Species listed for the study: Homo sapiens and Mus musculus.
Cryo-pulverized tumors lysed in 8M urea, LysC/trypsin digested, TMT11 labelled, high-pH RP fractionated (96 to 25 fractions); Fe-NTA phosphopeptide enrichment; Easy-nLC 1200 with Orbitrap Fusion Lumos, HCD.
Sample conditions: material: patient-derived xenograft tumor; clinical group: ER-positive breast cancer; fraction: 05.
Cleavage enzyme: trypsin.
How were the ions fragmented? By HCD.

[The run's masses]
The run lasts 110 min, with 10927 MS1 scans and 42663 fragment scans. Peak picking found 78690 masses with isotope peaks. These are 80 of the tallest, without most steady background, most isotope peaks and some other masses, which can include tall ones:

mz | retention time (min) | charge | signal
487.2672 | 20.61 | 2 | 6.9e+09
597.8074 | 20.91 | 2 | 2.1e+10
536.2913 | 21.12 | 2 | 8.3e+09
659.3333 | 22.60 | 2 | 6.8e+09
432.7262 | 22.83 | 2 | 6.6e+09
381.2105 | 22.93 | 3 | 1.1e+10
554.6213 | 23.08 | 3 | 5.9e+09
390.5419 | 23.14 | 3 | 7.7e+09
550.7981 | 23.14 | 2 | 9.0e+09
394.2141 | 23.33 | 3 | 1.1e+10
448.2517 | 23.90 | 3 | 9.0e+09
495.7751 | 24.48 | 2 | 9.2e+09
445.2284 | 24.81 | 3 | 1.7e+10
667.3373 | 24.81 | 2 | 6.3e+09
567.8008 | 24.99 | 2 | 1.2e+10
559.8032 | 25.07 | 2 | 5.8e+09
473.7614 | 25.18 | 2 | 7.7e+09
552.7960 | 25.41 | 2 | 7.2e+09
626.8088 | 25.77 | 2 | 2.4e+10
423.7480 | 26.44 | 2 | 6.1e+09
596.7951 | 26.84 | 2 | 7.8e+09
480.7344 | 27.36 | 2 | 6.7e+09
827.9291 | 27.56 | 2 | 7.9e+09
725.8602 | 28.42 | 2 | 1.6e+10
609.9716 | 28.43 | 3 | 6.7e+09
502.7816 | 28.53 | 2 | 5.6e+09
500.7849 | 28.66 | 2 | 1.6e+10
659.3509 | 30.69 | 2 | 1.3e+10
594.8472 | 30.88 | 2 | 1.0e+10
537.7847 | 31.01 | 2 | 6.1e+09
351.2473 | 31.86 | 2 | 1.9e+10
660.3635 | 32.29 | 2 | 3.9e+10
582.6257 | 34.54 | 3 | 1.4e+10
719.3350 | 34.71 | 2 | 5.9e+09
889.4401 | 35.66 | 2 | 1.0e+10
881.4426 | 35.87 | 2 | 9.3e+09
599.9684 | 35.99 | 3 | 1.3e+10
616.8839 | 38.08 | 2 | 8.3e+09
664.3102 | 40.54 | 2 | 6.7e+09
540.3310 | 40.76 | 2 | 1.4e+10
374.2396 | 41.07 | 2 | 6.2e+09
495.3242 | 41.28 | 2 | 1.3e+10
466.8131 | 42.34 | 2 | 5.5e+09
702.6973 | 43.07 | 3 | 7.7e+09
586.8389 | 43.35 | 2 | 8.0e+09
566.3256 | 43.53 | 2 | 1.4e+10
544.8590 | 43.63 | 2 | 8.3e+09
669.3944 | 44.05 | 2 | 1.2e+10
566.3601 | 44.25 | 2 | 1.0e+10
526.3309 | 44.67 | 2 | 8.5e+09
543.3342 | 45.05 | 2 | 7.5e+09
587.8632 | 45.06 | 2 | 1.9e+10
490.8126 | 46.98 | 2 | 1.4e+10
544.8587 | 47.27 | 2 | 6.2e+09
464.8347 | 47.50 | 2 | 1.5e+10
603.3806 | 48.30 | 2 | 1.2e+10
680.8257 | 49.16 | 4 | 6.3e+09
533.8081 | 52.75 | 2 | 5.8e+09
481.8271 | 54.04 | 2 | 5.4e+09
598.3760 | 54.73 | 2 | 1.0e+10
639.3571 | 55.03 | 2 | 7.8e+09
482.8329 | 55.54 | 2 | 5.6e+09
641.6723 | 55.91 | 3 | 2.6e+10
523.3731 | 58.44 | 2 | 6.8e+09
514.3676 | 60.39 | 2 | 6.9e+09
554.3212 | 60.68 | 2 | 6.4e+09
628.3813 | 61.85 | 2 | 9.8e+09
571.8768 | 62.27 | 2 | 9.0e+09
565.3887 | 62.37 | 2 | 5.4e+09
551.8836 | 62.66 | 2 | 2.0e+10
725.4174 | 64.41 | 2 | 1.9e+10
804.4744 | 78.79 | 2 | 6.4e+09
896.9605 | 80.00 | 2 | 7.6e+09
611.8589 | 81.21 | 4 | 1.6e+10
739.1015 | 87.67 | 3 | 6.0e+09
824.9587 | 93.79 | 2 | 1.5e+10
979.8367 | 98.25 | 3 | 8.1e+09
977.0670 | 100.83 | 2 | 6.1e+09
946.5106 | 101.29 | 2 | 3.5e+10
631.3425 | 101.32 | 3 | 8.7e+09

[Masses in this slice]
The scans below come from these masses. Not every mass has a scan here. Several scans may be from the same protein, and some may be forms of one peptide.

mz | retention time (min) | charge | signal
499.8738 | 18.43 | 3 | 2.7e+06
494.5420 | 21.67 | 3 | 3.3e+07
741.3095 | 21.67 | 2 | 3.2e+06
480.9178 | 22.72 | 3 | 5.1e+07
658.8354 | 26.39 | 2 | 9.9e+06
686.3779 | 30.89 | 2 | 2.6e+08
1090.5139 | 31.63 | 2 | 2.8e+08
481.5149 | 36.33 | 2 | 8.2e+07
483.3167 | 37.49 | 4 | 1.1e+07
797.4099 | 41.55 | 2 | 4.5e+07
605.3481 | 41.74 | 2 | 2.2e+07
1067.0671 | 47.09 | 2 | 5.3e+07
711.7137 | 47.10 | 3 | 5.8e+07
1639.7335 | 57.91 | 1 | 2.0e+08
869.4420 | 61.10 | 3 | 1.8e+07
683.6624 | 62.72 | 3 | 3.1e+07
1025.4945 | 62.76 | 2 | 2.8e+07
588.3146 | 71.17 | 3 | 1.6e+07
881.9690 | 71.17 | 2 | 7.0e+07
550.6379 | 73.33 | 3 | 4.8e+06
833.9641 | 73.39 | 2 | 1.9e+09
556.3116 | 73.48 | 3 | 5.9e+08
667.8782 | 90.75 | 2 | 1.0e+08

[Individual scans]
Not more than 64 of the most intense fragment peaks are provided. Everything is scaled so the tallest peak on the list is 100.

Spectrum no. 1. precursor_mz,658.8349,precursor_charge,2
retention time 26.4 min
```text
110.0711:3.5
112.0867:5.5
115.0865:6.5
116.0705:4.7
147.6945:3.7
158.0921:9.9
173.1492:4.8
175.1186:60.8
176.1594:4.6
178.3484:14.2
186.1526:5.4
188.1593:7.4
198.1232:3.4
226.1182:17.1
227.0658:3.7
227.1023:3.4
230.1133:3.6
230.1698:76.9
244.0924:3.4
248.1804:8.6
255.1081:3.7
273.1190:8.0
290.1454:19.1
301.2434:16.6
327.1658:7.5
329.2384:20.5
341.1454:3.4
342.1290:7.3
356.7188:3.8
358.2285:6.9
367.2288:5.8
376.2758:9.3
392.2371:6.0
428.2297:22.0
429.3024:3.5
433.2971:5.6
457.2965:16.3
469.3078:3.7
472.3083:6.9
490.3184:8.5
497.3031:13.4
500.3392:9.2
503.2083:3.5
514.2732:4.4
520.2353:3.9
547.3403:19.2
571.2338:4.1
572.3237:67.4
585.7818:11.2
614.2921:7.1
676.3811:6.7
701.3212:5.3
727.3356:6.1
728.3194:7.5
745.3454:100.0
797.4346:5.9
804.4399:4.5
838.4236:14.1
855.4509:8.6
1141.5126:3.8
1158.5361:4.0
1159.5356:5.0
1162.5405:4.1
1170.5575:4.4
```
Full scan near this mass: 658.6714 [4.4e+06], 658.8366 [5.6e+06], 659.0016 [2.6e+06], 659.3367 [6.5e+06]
Candidate: [TMT6plex]-VQDPQTEDR, 0.99
Interpreted peaks: 112.09 (imm(R-NH3)), 158.09 (y1-NH3), 175.12 (y1), 198.12 (int. PQ-CO), 226.12 (int. PQ), 230.11 (int. QT), 230.17 (whole tag), 244.09 (int. QD), 273.12 (y2-NH3), 290.15 (y2), 301.24 (a1), 327.17 (int. PQT), 329.24 (b1), 341.15 (int. QDP), 429.30 (a2), 457.30 (b2), 503.21 (y4-NH3), 520.24 (y4), 571.23 (int. PQTED), 572.32 (b3), 727.34 (y6-H2O), 728.32 (y6-NH3), 745.35 (y6), 797.43 (b5)

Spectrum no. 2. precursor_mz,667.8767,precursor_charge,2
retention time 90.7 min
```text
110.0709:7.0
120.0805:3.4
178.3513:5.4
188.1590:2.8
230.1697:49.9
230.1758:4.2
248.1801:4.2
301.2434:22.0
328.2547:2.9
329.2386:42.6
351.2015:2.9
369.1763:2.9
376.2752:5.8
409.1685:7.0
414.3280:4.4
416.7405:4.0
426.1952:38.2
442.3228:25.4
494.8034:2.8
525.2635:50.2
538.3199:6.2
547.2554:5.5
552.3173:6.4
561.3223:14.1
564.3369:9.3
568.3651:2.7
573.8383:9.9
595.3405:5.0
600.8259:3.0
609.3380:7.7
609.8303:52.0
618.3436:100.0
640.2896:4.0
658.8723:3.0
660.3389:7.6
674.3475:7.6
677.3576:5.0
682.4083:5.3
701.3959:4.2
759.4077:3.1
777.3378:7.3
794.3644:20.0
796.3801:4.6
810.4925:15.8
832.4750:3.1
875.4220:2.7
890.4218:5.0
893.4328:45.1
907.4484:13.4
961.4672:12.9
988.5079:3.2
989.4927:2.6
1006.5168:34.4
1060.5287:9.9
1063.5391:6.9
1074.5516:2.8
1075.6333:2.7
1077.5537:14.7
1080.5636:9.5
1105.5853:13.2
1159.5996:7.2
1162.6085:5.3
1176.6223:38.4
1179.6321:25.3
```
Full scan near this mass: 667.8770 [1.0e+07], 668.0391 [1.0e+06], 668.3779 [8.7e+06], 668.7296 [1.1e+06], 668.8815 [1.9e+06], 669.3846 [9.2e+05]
Candidate: [TMT6plex]-VLPGVDALSNV, carrying a sodium ion in place of a proton (+21.982 Da) at an undetermined site, 0.90
Interpreted peaks: 230.17 (whole tag), 301.24 (a1), 329.24 (b1), 409.17 (int. D[Cation:Na]ALS), 414.33 (a2), 442.32 (b2), 640.29 (y6), 658.87 (parent-H2O^2), 796.38 (y8), 832.48 (b6), 875.42 (y9-H2O), 893.43 (y9), 988.51 (y10-H2O), 989.49 (y10-NH3), 1006.52 (y10)

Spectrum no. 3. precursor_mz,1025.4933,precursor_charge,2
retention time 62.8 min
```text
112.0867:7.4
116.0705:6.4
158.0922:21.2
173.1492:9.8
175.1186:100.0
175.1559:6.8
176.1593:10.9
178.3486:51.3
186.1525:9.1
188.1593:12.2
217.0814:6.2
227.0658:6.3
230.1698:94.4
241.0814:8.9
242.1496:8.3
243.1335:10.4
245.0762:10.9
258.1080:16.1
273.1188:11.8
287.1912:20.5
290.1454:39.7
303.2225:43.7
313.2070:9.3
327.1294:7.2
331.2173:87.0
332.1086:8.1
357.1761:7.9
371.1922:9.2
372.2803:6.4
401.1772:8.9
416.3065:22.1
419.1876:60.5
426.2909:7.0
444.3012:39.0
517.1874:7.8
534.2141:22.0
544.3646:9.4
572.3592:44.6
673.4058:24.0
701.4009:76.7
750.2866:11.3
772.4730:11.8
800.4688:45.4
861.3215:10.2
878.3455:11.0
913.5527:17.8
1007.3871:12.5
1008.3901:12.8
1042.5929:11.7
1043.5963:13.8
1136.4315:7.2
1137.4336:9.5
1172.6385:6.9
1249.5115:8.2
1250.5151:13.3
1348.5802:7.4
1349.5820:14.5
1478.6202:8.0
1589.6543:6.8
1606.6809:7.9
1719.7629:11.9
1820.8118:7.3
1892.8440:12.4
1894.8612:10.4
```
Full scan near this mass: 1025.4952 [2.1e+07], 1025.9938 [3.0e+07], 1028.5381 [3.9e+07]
Candidate: [TMT6plex]-TIQEVLEEQSEDEDR selected as M+1, 0.99
Interpreted peaks: 112.09 (imm(R-NH3)), 158.09 (y1-NH3), 175.12 (y1), 217.08 (int. SE), 227.07 (int. ED-H2O), 230.17 (whole tag), 242.15 (int. IQ), 243.13 (int. LE), 245.08 (int. ED), 258.11 (int. QE), 273.12 (y2-NH3), 290.15 (y2), 303.22 (a1), 331.22 (b1), 332.11 (int. SED), 357.18 (int. QEV), 371.19 (int. IQE), 401.18 (y3-H2O), 416.31 (a2), 419.19 (y3), 426.29 (b2-H2O), 444.30 (b2), 517.19 (y4-NH3), 534.21 (y4), 544.36 (a3), 572.36 (b3), 673.41 (a4), 701.40 (b4), 750.29 (y6), 772.47 (a5), 800.47 (b5), 861.32 (y7-NH3), 878.35 (y7), 913.55 (b6), 1007.39 (y8), 1008.39 (y8 13C), 1042.59 (b7), 1043.60 (b7 13C), 1136.43 (y9), 1137.43 (y9 13C), 1249.51 (y10), 1250.52 (y10 13C), 1348.58 (y11), 1349.58 (y11 13C)

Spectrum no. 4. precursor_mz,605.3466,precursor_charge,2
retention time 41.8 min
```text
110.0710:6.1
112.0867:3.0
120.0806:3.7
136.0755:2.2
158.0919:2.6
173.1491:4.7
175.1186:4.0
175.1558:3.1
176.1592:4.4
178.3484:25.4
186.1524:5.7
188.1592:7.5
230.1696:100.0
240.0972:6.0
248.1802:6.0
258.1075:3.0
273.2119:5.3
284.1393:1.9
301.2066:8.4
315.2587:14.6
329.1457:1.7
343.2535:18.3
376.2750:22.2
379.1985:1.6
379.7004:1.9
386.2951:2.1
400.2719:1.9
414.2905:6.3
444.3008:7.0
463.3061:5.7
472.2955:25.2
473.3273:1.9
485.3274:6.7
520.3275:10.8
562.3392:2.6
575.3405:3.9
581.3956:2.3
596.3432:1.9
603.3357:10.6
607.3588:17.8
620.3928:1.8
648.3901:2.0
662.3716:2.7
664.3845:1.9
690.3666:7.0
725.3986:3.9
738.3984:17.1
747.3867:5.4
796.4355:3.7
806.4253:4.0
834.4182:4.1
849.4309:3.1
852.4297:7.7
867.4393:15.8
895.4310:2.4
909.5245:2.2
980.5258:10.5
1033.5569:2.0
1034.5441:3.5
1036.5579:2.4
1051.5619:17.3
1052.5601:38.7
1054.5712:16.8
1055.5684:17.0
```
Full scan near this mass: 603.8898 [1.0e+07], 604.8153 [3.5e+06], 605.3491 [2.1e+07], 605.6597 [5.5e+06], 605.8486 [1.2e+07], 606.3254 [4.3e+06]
Candidate: [TMT6plex]-LEMSGSK[TMT6plex], 0.99
Interpreted peaks: 230.17 (whole tag), 315.26 (a1), 343.25 (b1), 376.28 (y1), 444.30 (a2), 463.31 (y2), 472.30 (b2), 520.33 (y3), 575.34 (a3), 596.34 (parent-H2O^2), 603.34 (b3), 607.36 (y4), 662.37 (a4), 690.37 (b4), 738.40 (y5), 747.39 (b5), 806.43 (a6), 834.42 (b6), 849.43 (y6-H2O), 867.44 (y6)
Looks chimeric with: [TMT6plex]-ALAYGEK[TMT6plex], 2+, precursor 605.36. Ions: 414.29 (b2), 485.33 (b3), 562.34 (y3), 648.39 (b4), 725.40 (y4), 796.44 (y5), 909.52 (y6)

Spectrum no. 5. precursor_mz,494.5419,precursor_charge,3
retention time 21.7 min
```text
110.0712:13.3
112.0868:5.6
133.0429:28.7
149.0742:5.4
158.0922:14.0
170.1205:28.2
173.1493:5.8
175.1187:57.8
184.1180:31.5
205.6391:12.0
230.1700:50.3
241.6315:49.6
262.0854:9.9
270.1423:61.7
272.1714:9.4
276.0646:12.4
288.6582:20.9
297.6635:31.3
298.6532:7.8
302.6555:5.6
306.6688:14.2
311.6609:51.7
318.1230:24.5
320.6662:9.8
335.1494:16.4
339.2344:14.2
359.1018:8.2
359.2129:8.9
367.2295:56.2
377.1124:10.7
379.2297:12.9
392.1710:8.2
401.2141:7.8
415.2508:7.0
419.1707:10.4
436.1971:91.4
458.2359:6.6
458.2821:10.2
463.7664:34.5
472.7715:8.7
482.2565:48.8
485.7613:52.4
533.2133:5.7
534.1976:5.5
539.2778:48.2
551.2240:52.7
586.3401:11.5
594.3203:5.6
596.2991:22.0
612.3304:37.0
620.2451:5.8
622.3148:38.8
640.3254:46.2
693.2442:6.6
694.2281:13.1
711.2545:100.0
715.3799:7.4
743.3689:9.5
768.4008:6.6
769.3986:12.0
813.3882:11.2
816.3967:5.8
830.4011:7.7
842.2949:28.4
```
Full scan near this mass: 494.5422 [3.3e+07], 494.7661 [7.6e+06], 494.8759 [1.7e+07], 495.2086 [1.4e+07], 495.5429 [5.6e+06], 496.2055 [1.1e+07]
Candidate: [TMT6plex]-HDGTMC[Carbamidomethyl]DTC[Carbamidomethyl]R, 0.99
Interpreted peaks: 110.07 (imm(H)), 112.09 (imm(R-NH3)), 133.04 (imm(C(cam))), 158.09 (y1-NH3), 175.12 (y1), 184.12 (b1^2), 230.17 (whole tag), 241.63 (b2^2), 262.09 (int. TC[Carbamidomethyl]), 270.14 (b3^2), 276.06 (int. C[Carbamidomethyl]D), 311.66 (b4-H2O^2), 318.12 (y2-NH3), 320.67 (b4^2), 335.15 (y2), 339.23 (a1), 359.10 (int. C[Carbamidomethyl]DT-H2O), 367.23 (b1), 377.11 (int. C[Carbamidomethyl]DT), 419.17 (y3-NH3), 436.20 (y3), 482.26 (b2), 533.21 (y4-H2O), 534.20 (y4-NH3), 539.28 (b3), 551.22 (y4), 612.33 (a4), 622.31 (b4-H2O), 640.33 (b4), 693.24 (y5-H2O), 694.23 (y5-NH3), 711.25 (y5), 842.29 (y6)

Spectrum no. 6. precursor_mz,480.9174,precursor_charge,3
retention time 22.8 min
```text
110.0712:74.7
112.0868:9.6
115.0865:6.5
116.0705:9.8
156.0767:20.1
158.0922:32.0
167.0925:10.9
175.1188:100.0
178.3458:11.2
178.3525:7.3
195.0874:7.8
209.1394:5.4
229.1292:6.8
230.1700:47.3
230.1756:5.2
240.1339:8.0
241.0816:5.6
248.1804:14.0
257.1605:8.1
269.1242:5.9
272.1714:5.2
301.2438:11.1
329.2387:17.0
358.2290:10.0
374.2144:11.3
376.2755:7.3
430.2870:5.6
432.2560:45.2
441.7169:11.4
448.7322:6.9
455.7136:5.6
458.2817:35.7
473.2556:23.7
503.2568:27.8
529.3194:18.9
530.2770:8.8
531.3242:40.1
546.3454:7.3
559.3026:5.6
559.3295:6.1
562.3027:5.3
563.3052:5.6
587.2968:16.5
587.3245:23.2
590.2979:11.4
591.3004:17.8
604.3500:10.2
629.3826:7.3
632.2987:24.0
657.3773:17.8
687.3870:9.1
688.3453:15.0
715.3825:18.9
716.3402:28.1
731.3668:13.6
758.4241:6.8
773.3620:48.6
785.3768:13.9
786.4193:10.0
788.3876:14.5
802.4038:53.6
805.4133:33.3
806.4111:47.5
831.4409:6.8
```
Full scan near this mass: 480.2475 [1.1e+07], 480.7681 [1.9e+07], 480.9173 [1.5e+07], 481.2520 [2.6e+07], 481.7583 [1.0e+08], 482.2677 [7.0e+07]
Candidate: [TMT6plex]-QDGGEGHVGTVR, 0.99
Interpreted peaks: 110.07 (imm(H)), 112.09 (imm(R-NH3)), 158.09 (y1-NH3), 175.12 (y1), 230.17 (whole tag), 257.16 (y2-NH3), 358.23 (b1), 432.26 (y4), 455.71 (b7^2), 473.26 (b2), 530.28 (b3), 531.32 (y5), 559.30 (a4), 587.30 (b4), 688.35 (a5), 716.34 (b5), 773.36 (b6)

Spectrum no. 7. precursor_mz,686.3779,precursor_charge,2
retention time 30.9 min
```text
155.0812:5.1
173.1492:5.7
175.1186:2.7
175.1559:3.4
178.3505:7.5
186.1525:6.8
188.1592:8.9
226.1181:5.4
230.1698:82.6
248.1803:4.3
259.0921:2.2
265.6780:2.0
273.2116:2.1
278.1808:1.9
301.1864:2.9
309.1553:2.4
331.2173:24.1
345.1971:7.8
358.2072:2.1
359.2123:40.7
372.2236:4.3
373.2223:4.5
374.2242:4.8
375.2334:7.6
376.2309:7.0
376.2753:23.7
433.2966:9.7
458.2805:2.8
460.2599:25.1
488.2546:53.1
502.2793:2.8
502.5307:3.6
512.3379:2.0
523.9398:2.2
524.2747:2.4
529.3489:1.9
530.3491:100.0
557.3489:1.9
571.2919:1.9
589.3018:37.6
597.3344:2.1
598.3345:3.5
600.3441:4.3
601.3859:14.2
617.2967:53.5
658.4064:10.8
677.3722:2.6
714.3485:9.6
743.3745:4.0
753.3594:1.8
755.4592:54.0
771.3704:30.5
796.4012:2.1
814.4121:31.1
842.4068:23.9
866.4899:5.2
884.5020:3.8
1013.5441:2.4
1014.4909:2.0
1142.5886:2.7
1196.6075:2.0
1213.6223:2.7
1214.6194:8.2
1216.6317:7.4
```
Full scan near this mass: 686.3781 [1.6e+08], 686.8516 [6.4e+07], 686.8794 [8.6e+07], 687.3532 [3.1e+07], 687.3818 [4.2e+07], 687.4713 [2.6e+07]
Candidate: [TMT6plex]-EEEPGAPGK[TMT6plex], 0.99
Interpreted peaks: 155.08 (int. PG), 226.12 (int. PGA), 230.17 (whole tag), 259.09 (int. EE), 331.22 (a1), 359.21 (b1), 376.28 (y1), 433.30 (y2), 460.26 (a2), 488.25 (b2), 512.34 (y3-H2O), 530.35 (y3), 589.30 (a3), 601.39 (y4), 617.30 (b3), 658.41 (y5), 677.37 (parent-H2O^2), 714.35 (b4), 743.37 (a5), 753.36 (b5-H2O), 755.46 (y6), 771.37 (b5), 814.41 (a6), 842.41 (b6), 866.49 (y7-H2O), 884.50 (y7), 1013.54 (y8)

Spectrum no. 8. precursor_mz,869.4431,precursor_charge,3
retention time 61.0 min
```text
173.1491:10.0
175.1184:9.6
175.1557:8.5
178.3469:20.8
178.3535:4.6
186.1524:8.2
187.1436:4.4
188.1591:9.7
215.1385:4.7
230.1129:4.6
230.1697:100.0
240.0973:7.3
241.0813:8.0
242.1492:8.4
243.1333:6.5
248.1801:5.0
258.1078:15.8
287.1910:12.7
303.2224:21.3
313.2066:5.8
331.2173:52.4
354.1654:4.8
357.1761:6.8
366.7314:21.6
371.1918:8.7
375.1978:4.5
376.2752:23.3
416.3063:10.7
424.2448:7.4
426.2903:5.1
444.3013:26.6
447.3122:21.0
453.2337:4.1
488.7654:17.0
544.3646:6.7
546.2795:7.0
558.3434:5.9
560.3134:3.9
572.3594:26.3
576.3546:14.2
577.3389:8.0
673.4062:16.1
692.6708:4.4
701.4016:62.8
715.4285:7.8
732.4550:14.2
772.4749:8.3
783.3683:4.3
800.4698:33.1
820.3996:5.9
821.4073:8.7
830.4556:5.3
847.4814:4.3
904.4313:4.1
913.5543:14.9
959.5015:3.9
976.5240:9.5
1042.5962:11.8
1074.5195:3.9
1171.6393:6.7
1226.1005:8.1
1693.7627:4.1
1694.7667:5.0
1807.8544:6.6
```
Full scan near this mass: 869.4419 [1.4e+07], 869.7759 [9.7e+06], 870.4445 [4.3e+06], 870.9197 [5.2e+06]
Candidate: [TMT6plex]-TIQEVLEEQSEDEDREAK[TMT6plex], 0.99
Interpreted peaks: 215.14 (int. LE-CO), 230.11 (int. QE-CO), 230.17 (whole tag), 240.10 (int. QE-H2O), 242.15 (int. IQ), 243.13 (int. LE), 258.11 (int. QE), 303.22 (a1), 331.22 (b1), 357.18 (int. QEV), 366.73 (y4^2), 371.19 (int. IQE), 376.28 (y1), 416.31 (a2), 424.24 (y5^2), 426.29 (b2-H2O), 444.30 (b2), 447.31 (y2), 488.77 (y6^2), 544.36 (a3), 546.28 (y7^2), 558.34 (y3-H2O), 572.36 (b3), 576.35 (y3), 673.41 (a4), 701.40 (b4), 715.43 (y4-NH3), 732.46 (y4), 772.47 (a5), 800.47 (b5), 830.46 (y5-NH3), 847.48 (y5), 913.55 (b6), 959.50 (y6-NH3), 976.52 (y6), 1042.60 (b7), 1074.52 (y7-NH3), 1171.64 (b8), 1693.76 (y12), 1694.77 (y12 13C)

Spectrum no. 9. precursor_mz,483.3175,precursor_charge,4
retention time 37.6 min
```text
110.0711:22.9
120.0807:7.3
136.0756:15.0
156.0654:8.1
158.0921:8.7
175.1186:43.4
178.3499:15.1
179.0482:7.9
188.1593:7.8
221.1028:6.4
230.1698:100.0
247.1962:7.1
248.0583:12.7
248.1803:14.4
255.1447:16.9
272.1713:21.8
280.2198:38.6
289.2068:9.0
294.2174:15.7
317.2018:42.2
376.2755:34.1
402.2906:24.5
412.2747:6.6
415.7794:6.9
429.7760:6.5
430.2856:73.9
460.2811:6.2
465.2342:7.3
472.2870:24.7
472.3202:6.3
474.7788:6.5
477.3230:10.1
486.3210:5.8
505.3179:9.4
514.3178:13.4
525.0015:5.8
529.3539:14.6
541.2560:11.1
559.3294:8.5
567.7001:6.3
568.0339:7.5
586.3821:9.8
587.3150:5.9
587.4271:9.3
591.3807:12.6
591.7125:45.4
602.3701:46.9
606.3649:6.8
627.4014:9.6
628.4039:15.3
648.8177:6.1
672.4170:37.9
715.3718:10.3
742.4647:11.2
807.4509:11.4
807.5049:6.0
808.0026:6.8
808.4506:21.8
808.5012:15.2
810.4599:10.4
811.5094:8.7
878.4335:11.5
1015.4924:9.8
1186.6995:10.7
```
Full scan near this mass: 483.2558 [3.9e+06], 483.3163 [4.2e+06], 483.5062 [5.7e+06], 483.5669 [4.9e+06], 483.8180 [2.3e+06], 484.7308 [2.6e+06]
Candidate: [TMT6plex]-K[TMT6plex]PSSLK[TMT6plex]PEK[TMT6plex], 0.99
Interpreted peaks: 230.17 (whole tag), 294.22 (b1^2), 376.28 (y1), 429.78 (b4^2), 486.32 (b5^2), 505.32 (y2), 587.43 (b1), 602.37 (y3), 672.42 (y8^2)

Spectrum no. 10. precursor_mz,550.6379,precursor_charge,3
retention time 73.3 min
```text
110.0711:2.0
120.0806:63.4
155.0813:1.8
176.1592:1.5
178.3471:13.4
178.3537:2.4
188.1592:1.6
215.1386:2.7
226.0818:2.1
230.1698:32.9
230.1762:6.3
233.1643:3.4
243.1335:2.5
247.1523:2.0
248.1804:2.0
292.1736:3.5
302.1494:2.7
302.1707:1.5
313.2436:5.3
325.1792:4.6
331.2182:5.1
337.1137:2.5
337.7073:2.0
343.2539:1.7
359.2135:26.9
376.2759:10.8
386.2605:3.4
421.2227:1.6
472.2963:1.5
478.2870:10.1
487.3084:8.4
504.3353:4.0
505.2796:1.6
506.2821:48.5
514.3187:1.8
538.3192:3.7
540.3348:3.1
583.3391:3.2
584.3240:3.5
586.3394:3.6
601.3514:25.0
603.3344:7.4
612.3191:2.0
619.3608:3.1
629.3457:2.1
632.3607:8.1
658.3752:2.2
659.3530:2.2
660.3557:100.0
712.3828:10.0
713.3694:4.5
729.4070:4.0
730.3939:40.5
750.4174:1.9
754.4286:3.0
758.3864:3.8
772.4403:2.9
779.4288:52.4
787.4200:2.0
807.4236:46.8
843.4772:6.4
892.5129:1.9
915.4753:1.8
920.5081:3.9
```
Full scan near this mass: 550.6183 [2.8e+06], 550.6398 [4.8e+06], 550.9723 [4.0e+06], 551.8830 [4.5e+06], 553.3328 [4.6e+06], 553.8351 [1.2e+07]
Candidate: [TMT6plex]-EFPGFLEN[Ammonia-loss]QK[TMT6plex], 0.70
Interpreted peaks: 120.08 (imm(F)), 155.08 (int. PG), 215.14 (int. LE-CO), 226.08 (int. N[Ammonia-loss]Q), 230.17 (whole tag), 243.13 (int. LE), 302.15 (int. FPG), 331.22 (a1), 359.21 (b1), 376.28 (y1), 478.29 (a2), 487.31 (y2-NH3), 504.34 (y2), 506.28 (b2), 583.34 (y3-H2O), 584.32 (y3-NH3), 601.35 (y3), 603.33 (b3), 632.36 (a4), 660.36 (b4), 712.38 (y4-H2O), 713.37 (y4-NH3), 730.39 (y4), 779.43 (a5), 807.42 (b5), 843.48 (y5), 892.51 (a6), 920.51 (b6)

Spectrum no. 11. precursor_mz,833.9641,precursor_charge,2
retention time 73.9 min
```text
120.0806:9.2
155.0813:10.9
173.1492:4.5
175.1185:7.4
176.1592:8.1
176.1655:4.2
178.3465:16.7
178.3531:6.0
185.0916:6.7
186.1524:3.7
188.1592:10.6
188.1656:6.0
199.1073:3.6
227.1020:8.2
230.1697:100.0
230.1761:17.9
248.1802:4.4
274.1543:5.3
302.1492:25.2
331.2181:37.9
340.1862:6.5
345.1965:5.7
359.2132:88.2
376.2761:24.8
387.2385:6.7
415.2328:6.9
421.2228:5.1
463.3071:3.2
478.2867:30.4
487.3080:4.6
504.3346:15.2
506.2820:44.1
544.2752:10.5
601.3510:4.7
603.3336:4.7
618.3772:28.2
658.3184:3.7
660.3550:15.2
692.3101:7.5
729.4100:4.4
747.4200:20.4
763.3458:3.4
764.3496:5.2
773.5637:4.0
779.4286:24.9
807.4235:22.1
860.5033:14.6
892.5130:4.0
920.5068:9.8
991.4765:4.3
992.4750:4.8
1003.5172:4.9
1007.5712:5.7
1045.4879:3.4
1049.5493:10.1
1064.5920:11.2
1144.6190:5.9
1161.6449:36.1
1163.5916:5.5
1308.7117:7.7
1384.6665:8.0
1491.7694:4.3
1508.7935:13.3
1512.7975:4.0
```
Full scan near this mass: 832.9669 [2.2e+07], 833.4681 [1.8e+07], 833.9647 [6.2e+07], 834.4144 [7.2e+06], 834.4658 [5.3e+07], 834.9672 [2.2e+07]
Candidate: [TMT6plex]-EFPGFLENQK[TMT6plex], 0.99
Interpreted peaks: 120.08 (imm(F)), 155.08 (int. PG), 230.17 (whole tag), 302.15 (int. FPG), 331.22 (a1), 359.21 (b1), 376.28 (y1), 415.23 (int. PGFL), 478.29 (a2), 487.31 (y2-NH3), 504.33 (y2), 506.28 (b2), 544.28 (int. PGFLE), 601.35 (y3-NH3), 603.33 (b3), 618.38 (y3), 658.32 (int. PGFLEN), 660.36 (b4), 729.41 (y4-H2O), 747.42 (y4), 779.43 (a5), 807.42 (b5), 860.50 (y5), 892.51 (a6), 920.51 (b6), 1007.57 (y6), 1049.55 (b7), 1064.59 (y7), 1144.62 (y8-NH3), 1161.64 (y8), 1163.59 (b8), 1308.71 (y9)

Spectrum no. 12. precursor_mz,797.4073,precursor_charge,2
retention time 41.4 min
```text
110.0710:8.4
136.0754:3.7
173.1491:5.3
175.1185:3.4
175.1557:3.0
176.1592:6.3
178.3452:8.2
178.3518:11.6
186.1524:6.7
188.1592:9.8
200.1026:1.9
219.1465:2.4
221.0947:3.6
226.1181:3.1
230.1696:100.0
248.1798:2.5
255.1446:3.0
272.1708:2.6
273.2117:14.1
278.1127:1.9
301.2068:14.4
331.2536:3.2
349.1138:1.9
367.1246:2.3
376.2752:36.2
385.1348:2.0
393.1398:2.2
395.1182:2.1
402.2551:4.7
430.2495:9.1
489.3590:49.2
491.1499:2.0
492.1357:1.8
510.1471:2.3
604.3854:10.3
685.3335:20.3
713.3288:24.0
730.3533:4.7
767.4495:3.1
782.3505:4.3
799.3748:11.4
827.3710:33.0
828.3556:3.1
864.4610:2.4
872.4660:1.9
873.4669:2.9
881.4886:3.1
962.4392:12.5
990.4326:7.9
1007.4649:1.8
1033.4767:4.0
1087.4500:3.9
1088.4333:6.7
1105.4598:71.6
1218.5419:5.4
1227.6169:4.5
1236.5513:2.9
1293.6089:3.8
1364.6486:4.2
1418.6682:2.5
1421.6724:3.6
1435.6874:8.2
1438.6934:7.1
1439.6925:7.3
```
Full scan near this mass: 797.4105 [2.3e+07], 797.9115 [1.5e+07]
Candidate: [TMT6plex]-AED[Dehydrated]GENYDIK[TMT6plex], 0.80; else [TMT6plex]-AEDGE[Dehydrated]NYDIK[TMT6plex], 0.05
These differ only in where the modification sits.
Interpreted peaks (first sequence): 136.08 (imm(Y)), 230.17 (whole tag), 273.21 (a1), 278.11 (int. NY), 301.21 (b1), 376.28 (y1), 393.14 (int. NYD), 402.26 (a2), 430.25 (b2), 489.36 (y2), 604.39 (y3), 685.33 (a5), 713.33 (b5), 767.45 (y4), 799.37 (a6), 827.37 (b6), 864.46 (y5-NH3), 881.49 (y5), 962.44 (a7), 990.43 (b7), 1087.45 (b8-H2O), 1088.43 (b8-NH3), 1105.46 (b8), 1218.54 (b9), 1293.61 (y9)

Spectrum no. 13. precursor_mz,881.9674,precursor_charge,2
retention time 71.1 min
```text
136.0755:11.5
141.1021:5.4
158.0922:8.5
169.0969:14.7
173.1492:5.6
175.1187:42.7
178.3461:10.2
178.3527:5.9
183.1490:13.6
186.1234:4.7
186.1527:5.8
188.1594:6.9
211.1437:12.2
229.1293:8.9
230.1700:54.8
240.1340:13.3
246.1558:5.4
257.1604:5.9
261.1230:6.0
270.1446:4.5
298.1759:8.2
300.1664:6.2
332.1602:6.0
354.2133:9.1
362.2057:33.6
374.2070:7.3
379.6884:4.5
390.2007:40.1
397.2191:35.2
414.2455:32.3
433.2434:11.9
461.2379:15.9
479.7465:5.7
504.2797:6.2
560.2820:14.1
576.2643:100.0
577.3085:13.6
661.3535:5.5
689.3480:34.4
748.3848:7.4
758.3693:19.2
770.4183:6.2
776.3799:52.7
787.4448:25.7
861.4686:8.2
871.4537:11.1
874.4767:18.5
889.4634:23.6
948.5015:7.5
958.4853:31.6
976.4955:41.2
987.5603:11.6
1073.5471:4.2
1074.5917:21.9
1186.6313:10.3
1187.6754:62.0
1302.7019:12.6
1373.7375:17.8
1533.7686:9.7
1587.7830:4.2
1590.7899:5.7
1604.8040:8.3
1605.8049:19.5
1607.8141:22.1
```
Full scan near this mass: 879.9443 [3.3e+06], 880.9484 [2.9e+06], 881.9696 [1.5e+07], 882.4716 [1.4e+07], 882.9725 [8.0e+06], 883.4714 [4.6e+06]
Candidate: [TMT6plex]-C[Carbamidomethyl]ADLSLSPIYPAAR, 0.99
Interpreted peaks: 136.08 (imm(Y)), 141.10 (int. PA-CO), 158.09 (y1-NH3), 169.10 (int. PA), 175.12 (y1), 183.15 (int. PI-CO), 211.14 (int. PI), 229.13 (y2-NH3), 230.17 (whole tag), 240.13 (int. PAA), 246.16 (y2), 261.12 (int. YP), 298.18 (int. LSP), 300.17 (y3-NH3), 332.16 (int. YPA), 362.21 (a1), 374.21 (int. PIY), 390.20 (b1), 397.22 (y4-NH3), 414.25 (y4), 433.24 (a2), 461.24 (b2), 560.28 (y5-NH3), 576.26 (b3), 577.31 (y5), 661.35 (a4), 689.35 (b4), 748.38 (a5), 758.37 (b5-H2O), 770.42 (y7-NH3), 776.38 (b5), 787.44 (y7), 861.47 (a6), 871.45 (b6-H2O), 874.48 (y8), 889.46 (b6), 948.50 (a7), 958.49 (b7-H2O), 976.50 (b7), 987.56 (y9), 1073.55 (b8), 1074.59 (y10), 1186.63 (b9), 1187.68 (y11), 1302.70 (y12), 1373.74 (y13)

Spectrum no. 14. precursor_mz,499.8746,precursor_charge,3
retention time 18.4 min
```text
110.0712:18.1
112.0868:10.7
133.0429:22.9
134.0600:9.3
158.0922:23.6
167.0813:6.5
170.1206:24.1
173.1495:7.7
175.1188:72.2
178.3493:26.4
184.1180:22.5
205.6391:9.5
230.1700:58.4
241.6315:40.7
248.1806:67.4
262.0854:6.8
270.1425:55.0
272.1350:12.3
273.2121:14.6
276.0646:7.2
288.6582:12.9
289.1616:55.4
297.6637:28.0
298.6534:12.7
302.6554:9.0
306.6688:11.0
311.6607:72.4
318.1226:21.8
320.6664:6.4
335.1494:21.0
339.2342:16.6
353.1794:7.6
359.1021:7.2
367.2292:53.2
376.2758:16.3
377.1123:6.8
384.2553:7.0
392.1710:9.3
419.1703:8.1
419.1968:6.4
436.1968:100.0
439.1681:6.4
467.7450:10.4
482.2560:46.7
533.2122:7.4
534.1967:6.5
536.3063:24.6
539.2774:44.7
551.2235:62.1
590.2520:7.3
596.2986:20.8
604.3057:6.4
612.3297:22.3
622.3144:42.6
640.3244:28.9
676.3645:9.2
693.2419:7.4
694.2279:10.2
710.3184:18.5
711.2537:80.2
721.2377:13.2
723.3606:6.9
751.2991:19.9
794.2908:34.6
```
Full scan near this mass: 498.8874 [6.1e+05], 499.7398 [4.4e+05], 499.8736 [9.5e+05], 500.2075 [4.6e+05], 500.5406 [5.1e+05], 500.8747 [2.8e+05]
Against scan 5, the neutral mass is about 16.00 Da heavier. Shared peaks include that scan's b3^2, b4, b4^2, y1, y2, y3, y4 and y5.
Candidate: [TMT6plex]-HDGTM[Oxidation]C[Carbamidomethyl]DTC[Carbamidomethyl]R, 0.99
Interpreted peaks: 110.07 (imm(H)), 112.09 (imm(R-NH3)), 133.04 (imm(C(cam))), 158.09 (y1-NH3), 175.12 (y1), 184.12 (b1^2), 230.17 (whole tag), 241.63 (b2^2), 262.09 (int. TC[Carbamidomethyl]), 270.14 (b3^2), 276.06 (int. C[Carbamidomethyl]D), 311.66 (b4-H2O^2), 318.12 (y2-NH3), 320.67 (b4^2), 335.15 (y2), 339.23 (a1), 359.10 (int. C[Carbamidomethyl]DT-H2O), 367.23 (b1), 377.11 (int. C[Carbamidomethyl]DT), 419.17 (y3-NH3), 436.20 (y3), 482.26 (b2), 533.21 (y4-H2O), 534.20 (y4-NH3), 539.28 (b3), 551.22 (y4), 612.33 (a4), 622.31 (b4-H2O), 640.32 (b4), 693.24 (y5-H2O), 694.23 (y5-NH3), 711.25 (y5), 723.36 (b5-CH4SO), 794.29 (y6-CH4SO)

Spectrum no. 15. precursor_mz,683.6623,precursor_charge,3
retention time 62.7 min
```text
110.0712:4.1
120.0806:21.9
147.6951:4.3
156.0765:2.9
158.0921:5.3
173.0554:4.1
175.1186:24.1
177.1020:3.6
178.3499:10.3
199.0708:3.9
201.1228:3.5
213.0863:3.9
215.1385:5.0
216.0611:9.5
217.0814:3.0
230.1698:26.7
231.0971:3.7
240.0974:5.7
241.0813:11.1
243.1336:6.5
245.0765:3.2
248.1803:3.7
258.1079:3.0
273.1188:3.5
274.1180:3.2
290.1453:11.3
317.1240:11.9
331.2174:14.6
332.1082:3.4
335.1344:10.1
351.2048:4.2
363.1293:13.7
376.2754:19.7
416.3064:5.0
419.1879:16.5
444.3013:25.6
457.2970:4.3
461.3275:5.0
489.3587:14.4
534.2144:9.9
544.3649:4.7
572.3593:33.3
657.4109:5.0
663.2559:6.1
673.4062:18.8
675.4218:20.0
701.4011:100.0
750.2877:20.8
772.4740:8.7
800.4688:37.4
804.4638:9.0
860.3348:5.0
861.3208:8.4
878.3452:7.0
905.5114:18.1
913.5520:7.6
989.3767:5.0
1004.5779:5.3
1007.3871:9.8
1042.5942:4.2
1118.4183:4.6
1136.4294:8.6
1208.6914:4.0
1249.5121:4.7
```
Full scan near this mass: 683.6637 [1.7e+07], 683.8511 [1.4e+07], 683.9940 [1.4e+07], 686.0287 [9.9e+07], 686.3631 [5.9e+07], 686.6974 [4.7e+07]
Compared with scan 8, the neutral mass is about 557.34 Da lighter. Shared peaks include that scan's b1, b2, b3, b4, b5, b6 and b7. Moved by the same mass: scan 8's y4 to 175.12 (y1 here), y5 to 290.15 (y2 here), y6 to 419.19 (y3 here), y12 to 1136.43 (y9 here).
Candidate: [TMT6plex]-TIQEVLEEQSEDEDR, 0.99
Interpreted peaks: 158.09 (y1-NH3), 175.12 (y1), 199.07 (int. SE-H2O), 215.14 (int. LE-CO), 217.08 (int. SE), 230.17 (whole tag), 240.10 (int. QE-H2O), 243.13 (int. LE), 245.08 (int. ED), 258.11 (int. QE), 273.12 (y2-NH3), 290.15 (y2), 331.22 (b1), 332.11 (int. SED), 416.31 (a2), 419.19 (y3), 444.30 (b2), 534.21 (y4), 544.36 (a3), 572.36 (b3), 663.26 (y5), 673.41 (a4), 701.40 (b4), 750.29 (y6), 772.47 (a5), 800.47 (b5), 860.33 (y7-H2O), 861.32 (y7-NH3), 878.35 (y7), 913.55 (b6), 989.38 (y8-H2O), 1007.39 (y8), 1042.59 (b7), 1118.42 (y9-H2O), 1136.43 (y9), 1249.51 (y10)

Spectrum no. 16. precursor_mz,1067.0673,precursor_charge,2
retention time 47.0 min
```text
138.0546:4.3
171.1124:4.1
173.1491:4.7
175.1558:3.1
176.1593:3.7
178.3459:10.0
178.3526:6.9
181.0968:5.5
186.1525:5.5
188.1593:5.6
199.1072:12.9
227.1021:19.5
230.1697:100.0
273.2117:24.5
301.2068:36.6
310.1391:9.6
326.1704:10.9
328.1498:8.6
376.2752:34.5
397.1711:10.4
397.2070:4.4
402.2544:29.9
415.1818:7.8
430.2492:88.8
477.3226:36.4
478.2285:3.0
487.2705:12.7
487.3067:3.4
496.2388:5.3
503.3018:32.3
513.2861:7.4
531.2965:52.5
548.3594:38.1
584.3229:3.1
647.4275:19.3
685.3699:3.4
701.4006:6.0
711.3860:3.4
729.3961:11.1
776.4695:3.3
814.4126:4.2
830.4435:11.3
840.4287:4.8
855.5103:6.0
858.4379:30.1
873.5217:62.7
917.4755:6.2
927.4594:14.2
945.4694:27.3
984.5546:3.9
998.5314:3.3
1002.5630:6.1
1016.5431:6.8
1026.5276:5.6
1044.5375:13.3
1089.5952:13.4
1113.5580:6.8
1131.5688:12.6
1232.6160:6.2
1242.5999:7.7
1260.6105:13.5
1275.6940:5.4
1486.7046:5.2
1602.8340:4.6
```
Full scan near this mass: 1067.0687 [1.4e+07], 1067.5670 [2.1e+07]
Candidate: [TMT6plex]-AETPTESVSEPEVATK[TMT6plex], 0.99
Interpreted peaks: 171.11 (int. VA), 181.10 (int. TP-H2O), 199.11 (int. TP), 227.10 (int. EP), 230.17 (whole tag), 273.21 (a1), 301.21 (b1), 310.14 (int. ETP-H2O), 326.17 (int. PEV), 328.15 (int. ETP), 376.28 (y1), 397.21 (int. PEVA), 402.25 (a2), 415.18 (int. PTES), 430.25 (b2), 477.32 (y2), 503.30 (a3), 513.29 (b3-H2O), 531.30 (b3), 548.36 (y3), 647.43 (y4), 701.40 (a5), 711.39 (b5-H2O), 729.40 (b5), 776.47 (y5), 830.44 (a6), 840.43 (b6-H2O), 855.51 (y6-H2O), 858.44 (b6), 873.52 (y6), 917.48 (a7), 927.46 (b7-H2O), 945.47 (b7), 984.55 (y7-H2O), 1002.56 (y7), 1016.54 (a8), 1026.53 (b8-H2O), 1044.54 (b8), 1089.60 (y8), 1113.56 (b9-H2O), 1131.57 (b9), 1232.62 (a10), 1242.60 (b10-H2O), 1260.61 (b10), 1275.69 (y10), 1486.70 (b12), 1602.83 (y13)

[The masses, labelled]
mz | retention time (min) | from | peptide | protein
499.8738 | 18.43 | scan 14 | [TMT6plex]-HDGTM[Oxidation]C[Carbamidomethyl]DTC[Carbamidomethyl]R | MIB1
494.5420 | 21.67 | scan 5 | [TMT6plex]-HDGTMC[Carbamidomethyl]DTC[Carbamidomethyl]R | MIB1
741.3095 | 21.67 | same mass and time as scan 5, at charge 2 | [TMT6plex]-HDGTMC[Carbamidomethyl]DTC[Carbamidomethyl]R | MIB1
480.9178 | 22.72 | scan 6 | [TMT6plex]-QDGGEGHVGTVR | MIB1
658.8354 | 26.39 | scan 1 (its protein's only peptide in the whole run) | [TMT6plex]-VQDPQTEDR | FZR1 (rests on one peptide)
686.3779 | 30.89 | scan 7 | [TMT6plex]-EEEPGAPGK[TMT6plex] | LIG1
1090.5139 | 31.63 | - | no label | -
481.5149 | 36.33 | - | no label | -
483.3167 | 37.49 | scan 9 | [TMT6plex]-K[TMT6plex]PSSLK[TMT6plex]PEK[TMT6plex] | ZNF609
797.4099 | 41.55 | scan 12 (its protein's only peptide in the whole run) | [TMT6plex]-AED[Dehydrated]GENYDIK[TMT6plex] (site uncertain) | TBCA (rests on one peptide)
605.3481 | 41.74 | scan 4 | [TMT6plex]-LEMSGSK[TMT6plex] | ZNF609
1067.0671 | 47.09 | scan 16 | [TMT6plex]-AETPTESVSEPEVATK[TMT6plex] | LIG1
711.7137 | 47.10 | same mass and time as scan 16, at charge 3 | [TMT6plex]-AETPTESVSEPEVATK[TMT6plex] | LIG1
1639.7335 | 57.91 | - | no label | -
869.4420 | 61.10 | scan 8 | [TMT6plex]-TIQEVLEEQSEDEDREAK[TMT6plex] | LIG1
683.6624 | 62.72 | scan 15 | [TMT6plex]-TIQEVLEEQSEDEDR | LIG1
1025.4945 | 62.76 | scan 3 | [TMT6plex]-TIQEVLEEQSEDEDR selected as M+1 | LIG1
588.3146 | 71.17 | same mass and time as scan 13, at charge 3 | [TMT6plex]-C[Carbamidomethyl]ADLSLSPIYPAAR | LIG1
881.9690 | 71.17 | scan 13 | [TMT6plex]-C[Carbamidomethyl]ADLSLSPIYPAAR | LIG1
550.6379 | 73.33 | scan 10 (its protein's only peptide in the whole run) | [TMT6plex]-EFPGFLEN[Ammonia-loss]QK[TMT6plex] (uncertain) | S100A10, if the peptide is right (rests on one peptide)
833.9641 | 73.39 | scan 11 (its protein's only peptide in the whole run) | [TMT6plex]-EFPGFLENQK[TMT6plex] | S100A10 (rests on one peptide)
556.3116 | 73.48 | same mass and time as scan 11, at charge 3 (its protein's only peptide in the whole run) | [TMT6plex]-EFPGFLENQK[TMT6plex] | S100A10 (rests on one peptide)
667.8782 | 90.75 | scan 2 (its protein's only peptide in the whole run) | [TMT6plex]-VLPGVDALSNV with a sodium ion in place of a proton (+21.982 Da); the site is not settled | Pgk1 (rests on one peptide)

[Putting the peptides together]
- Scans 3, 7, 8, 13, 15 and 16: 5 peptides of DNA ligase 1 (LIG1, P18858). These scans cover residues 132-149, 193-208, 245-253 and 846-859 of its 919 residues.
- Scans 4 and 9: 2 peptides of Zinc finger protein 609 (ZNF609, O15014). These scans cover residues 49-55 and 639-647 of its 1411 residues.
- Scans 5, 6 and 14: 2 peptides of E3 ubiquitin-protein ligase MIB1 (MIB1, Q86YT6). These scans cover residues 29-40 and 80-89 of its 1006 residues.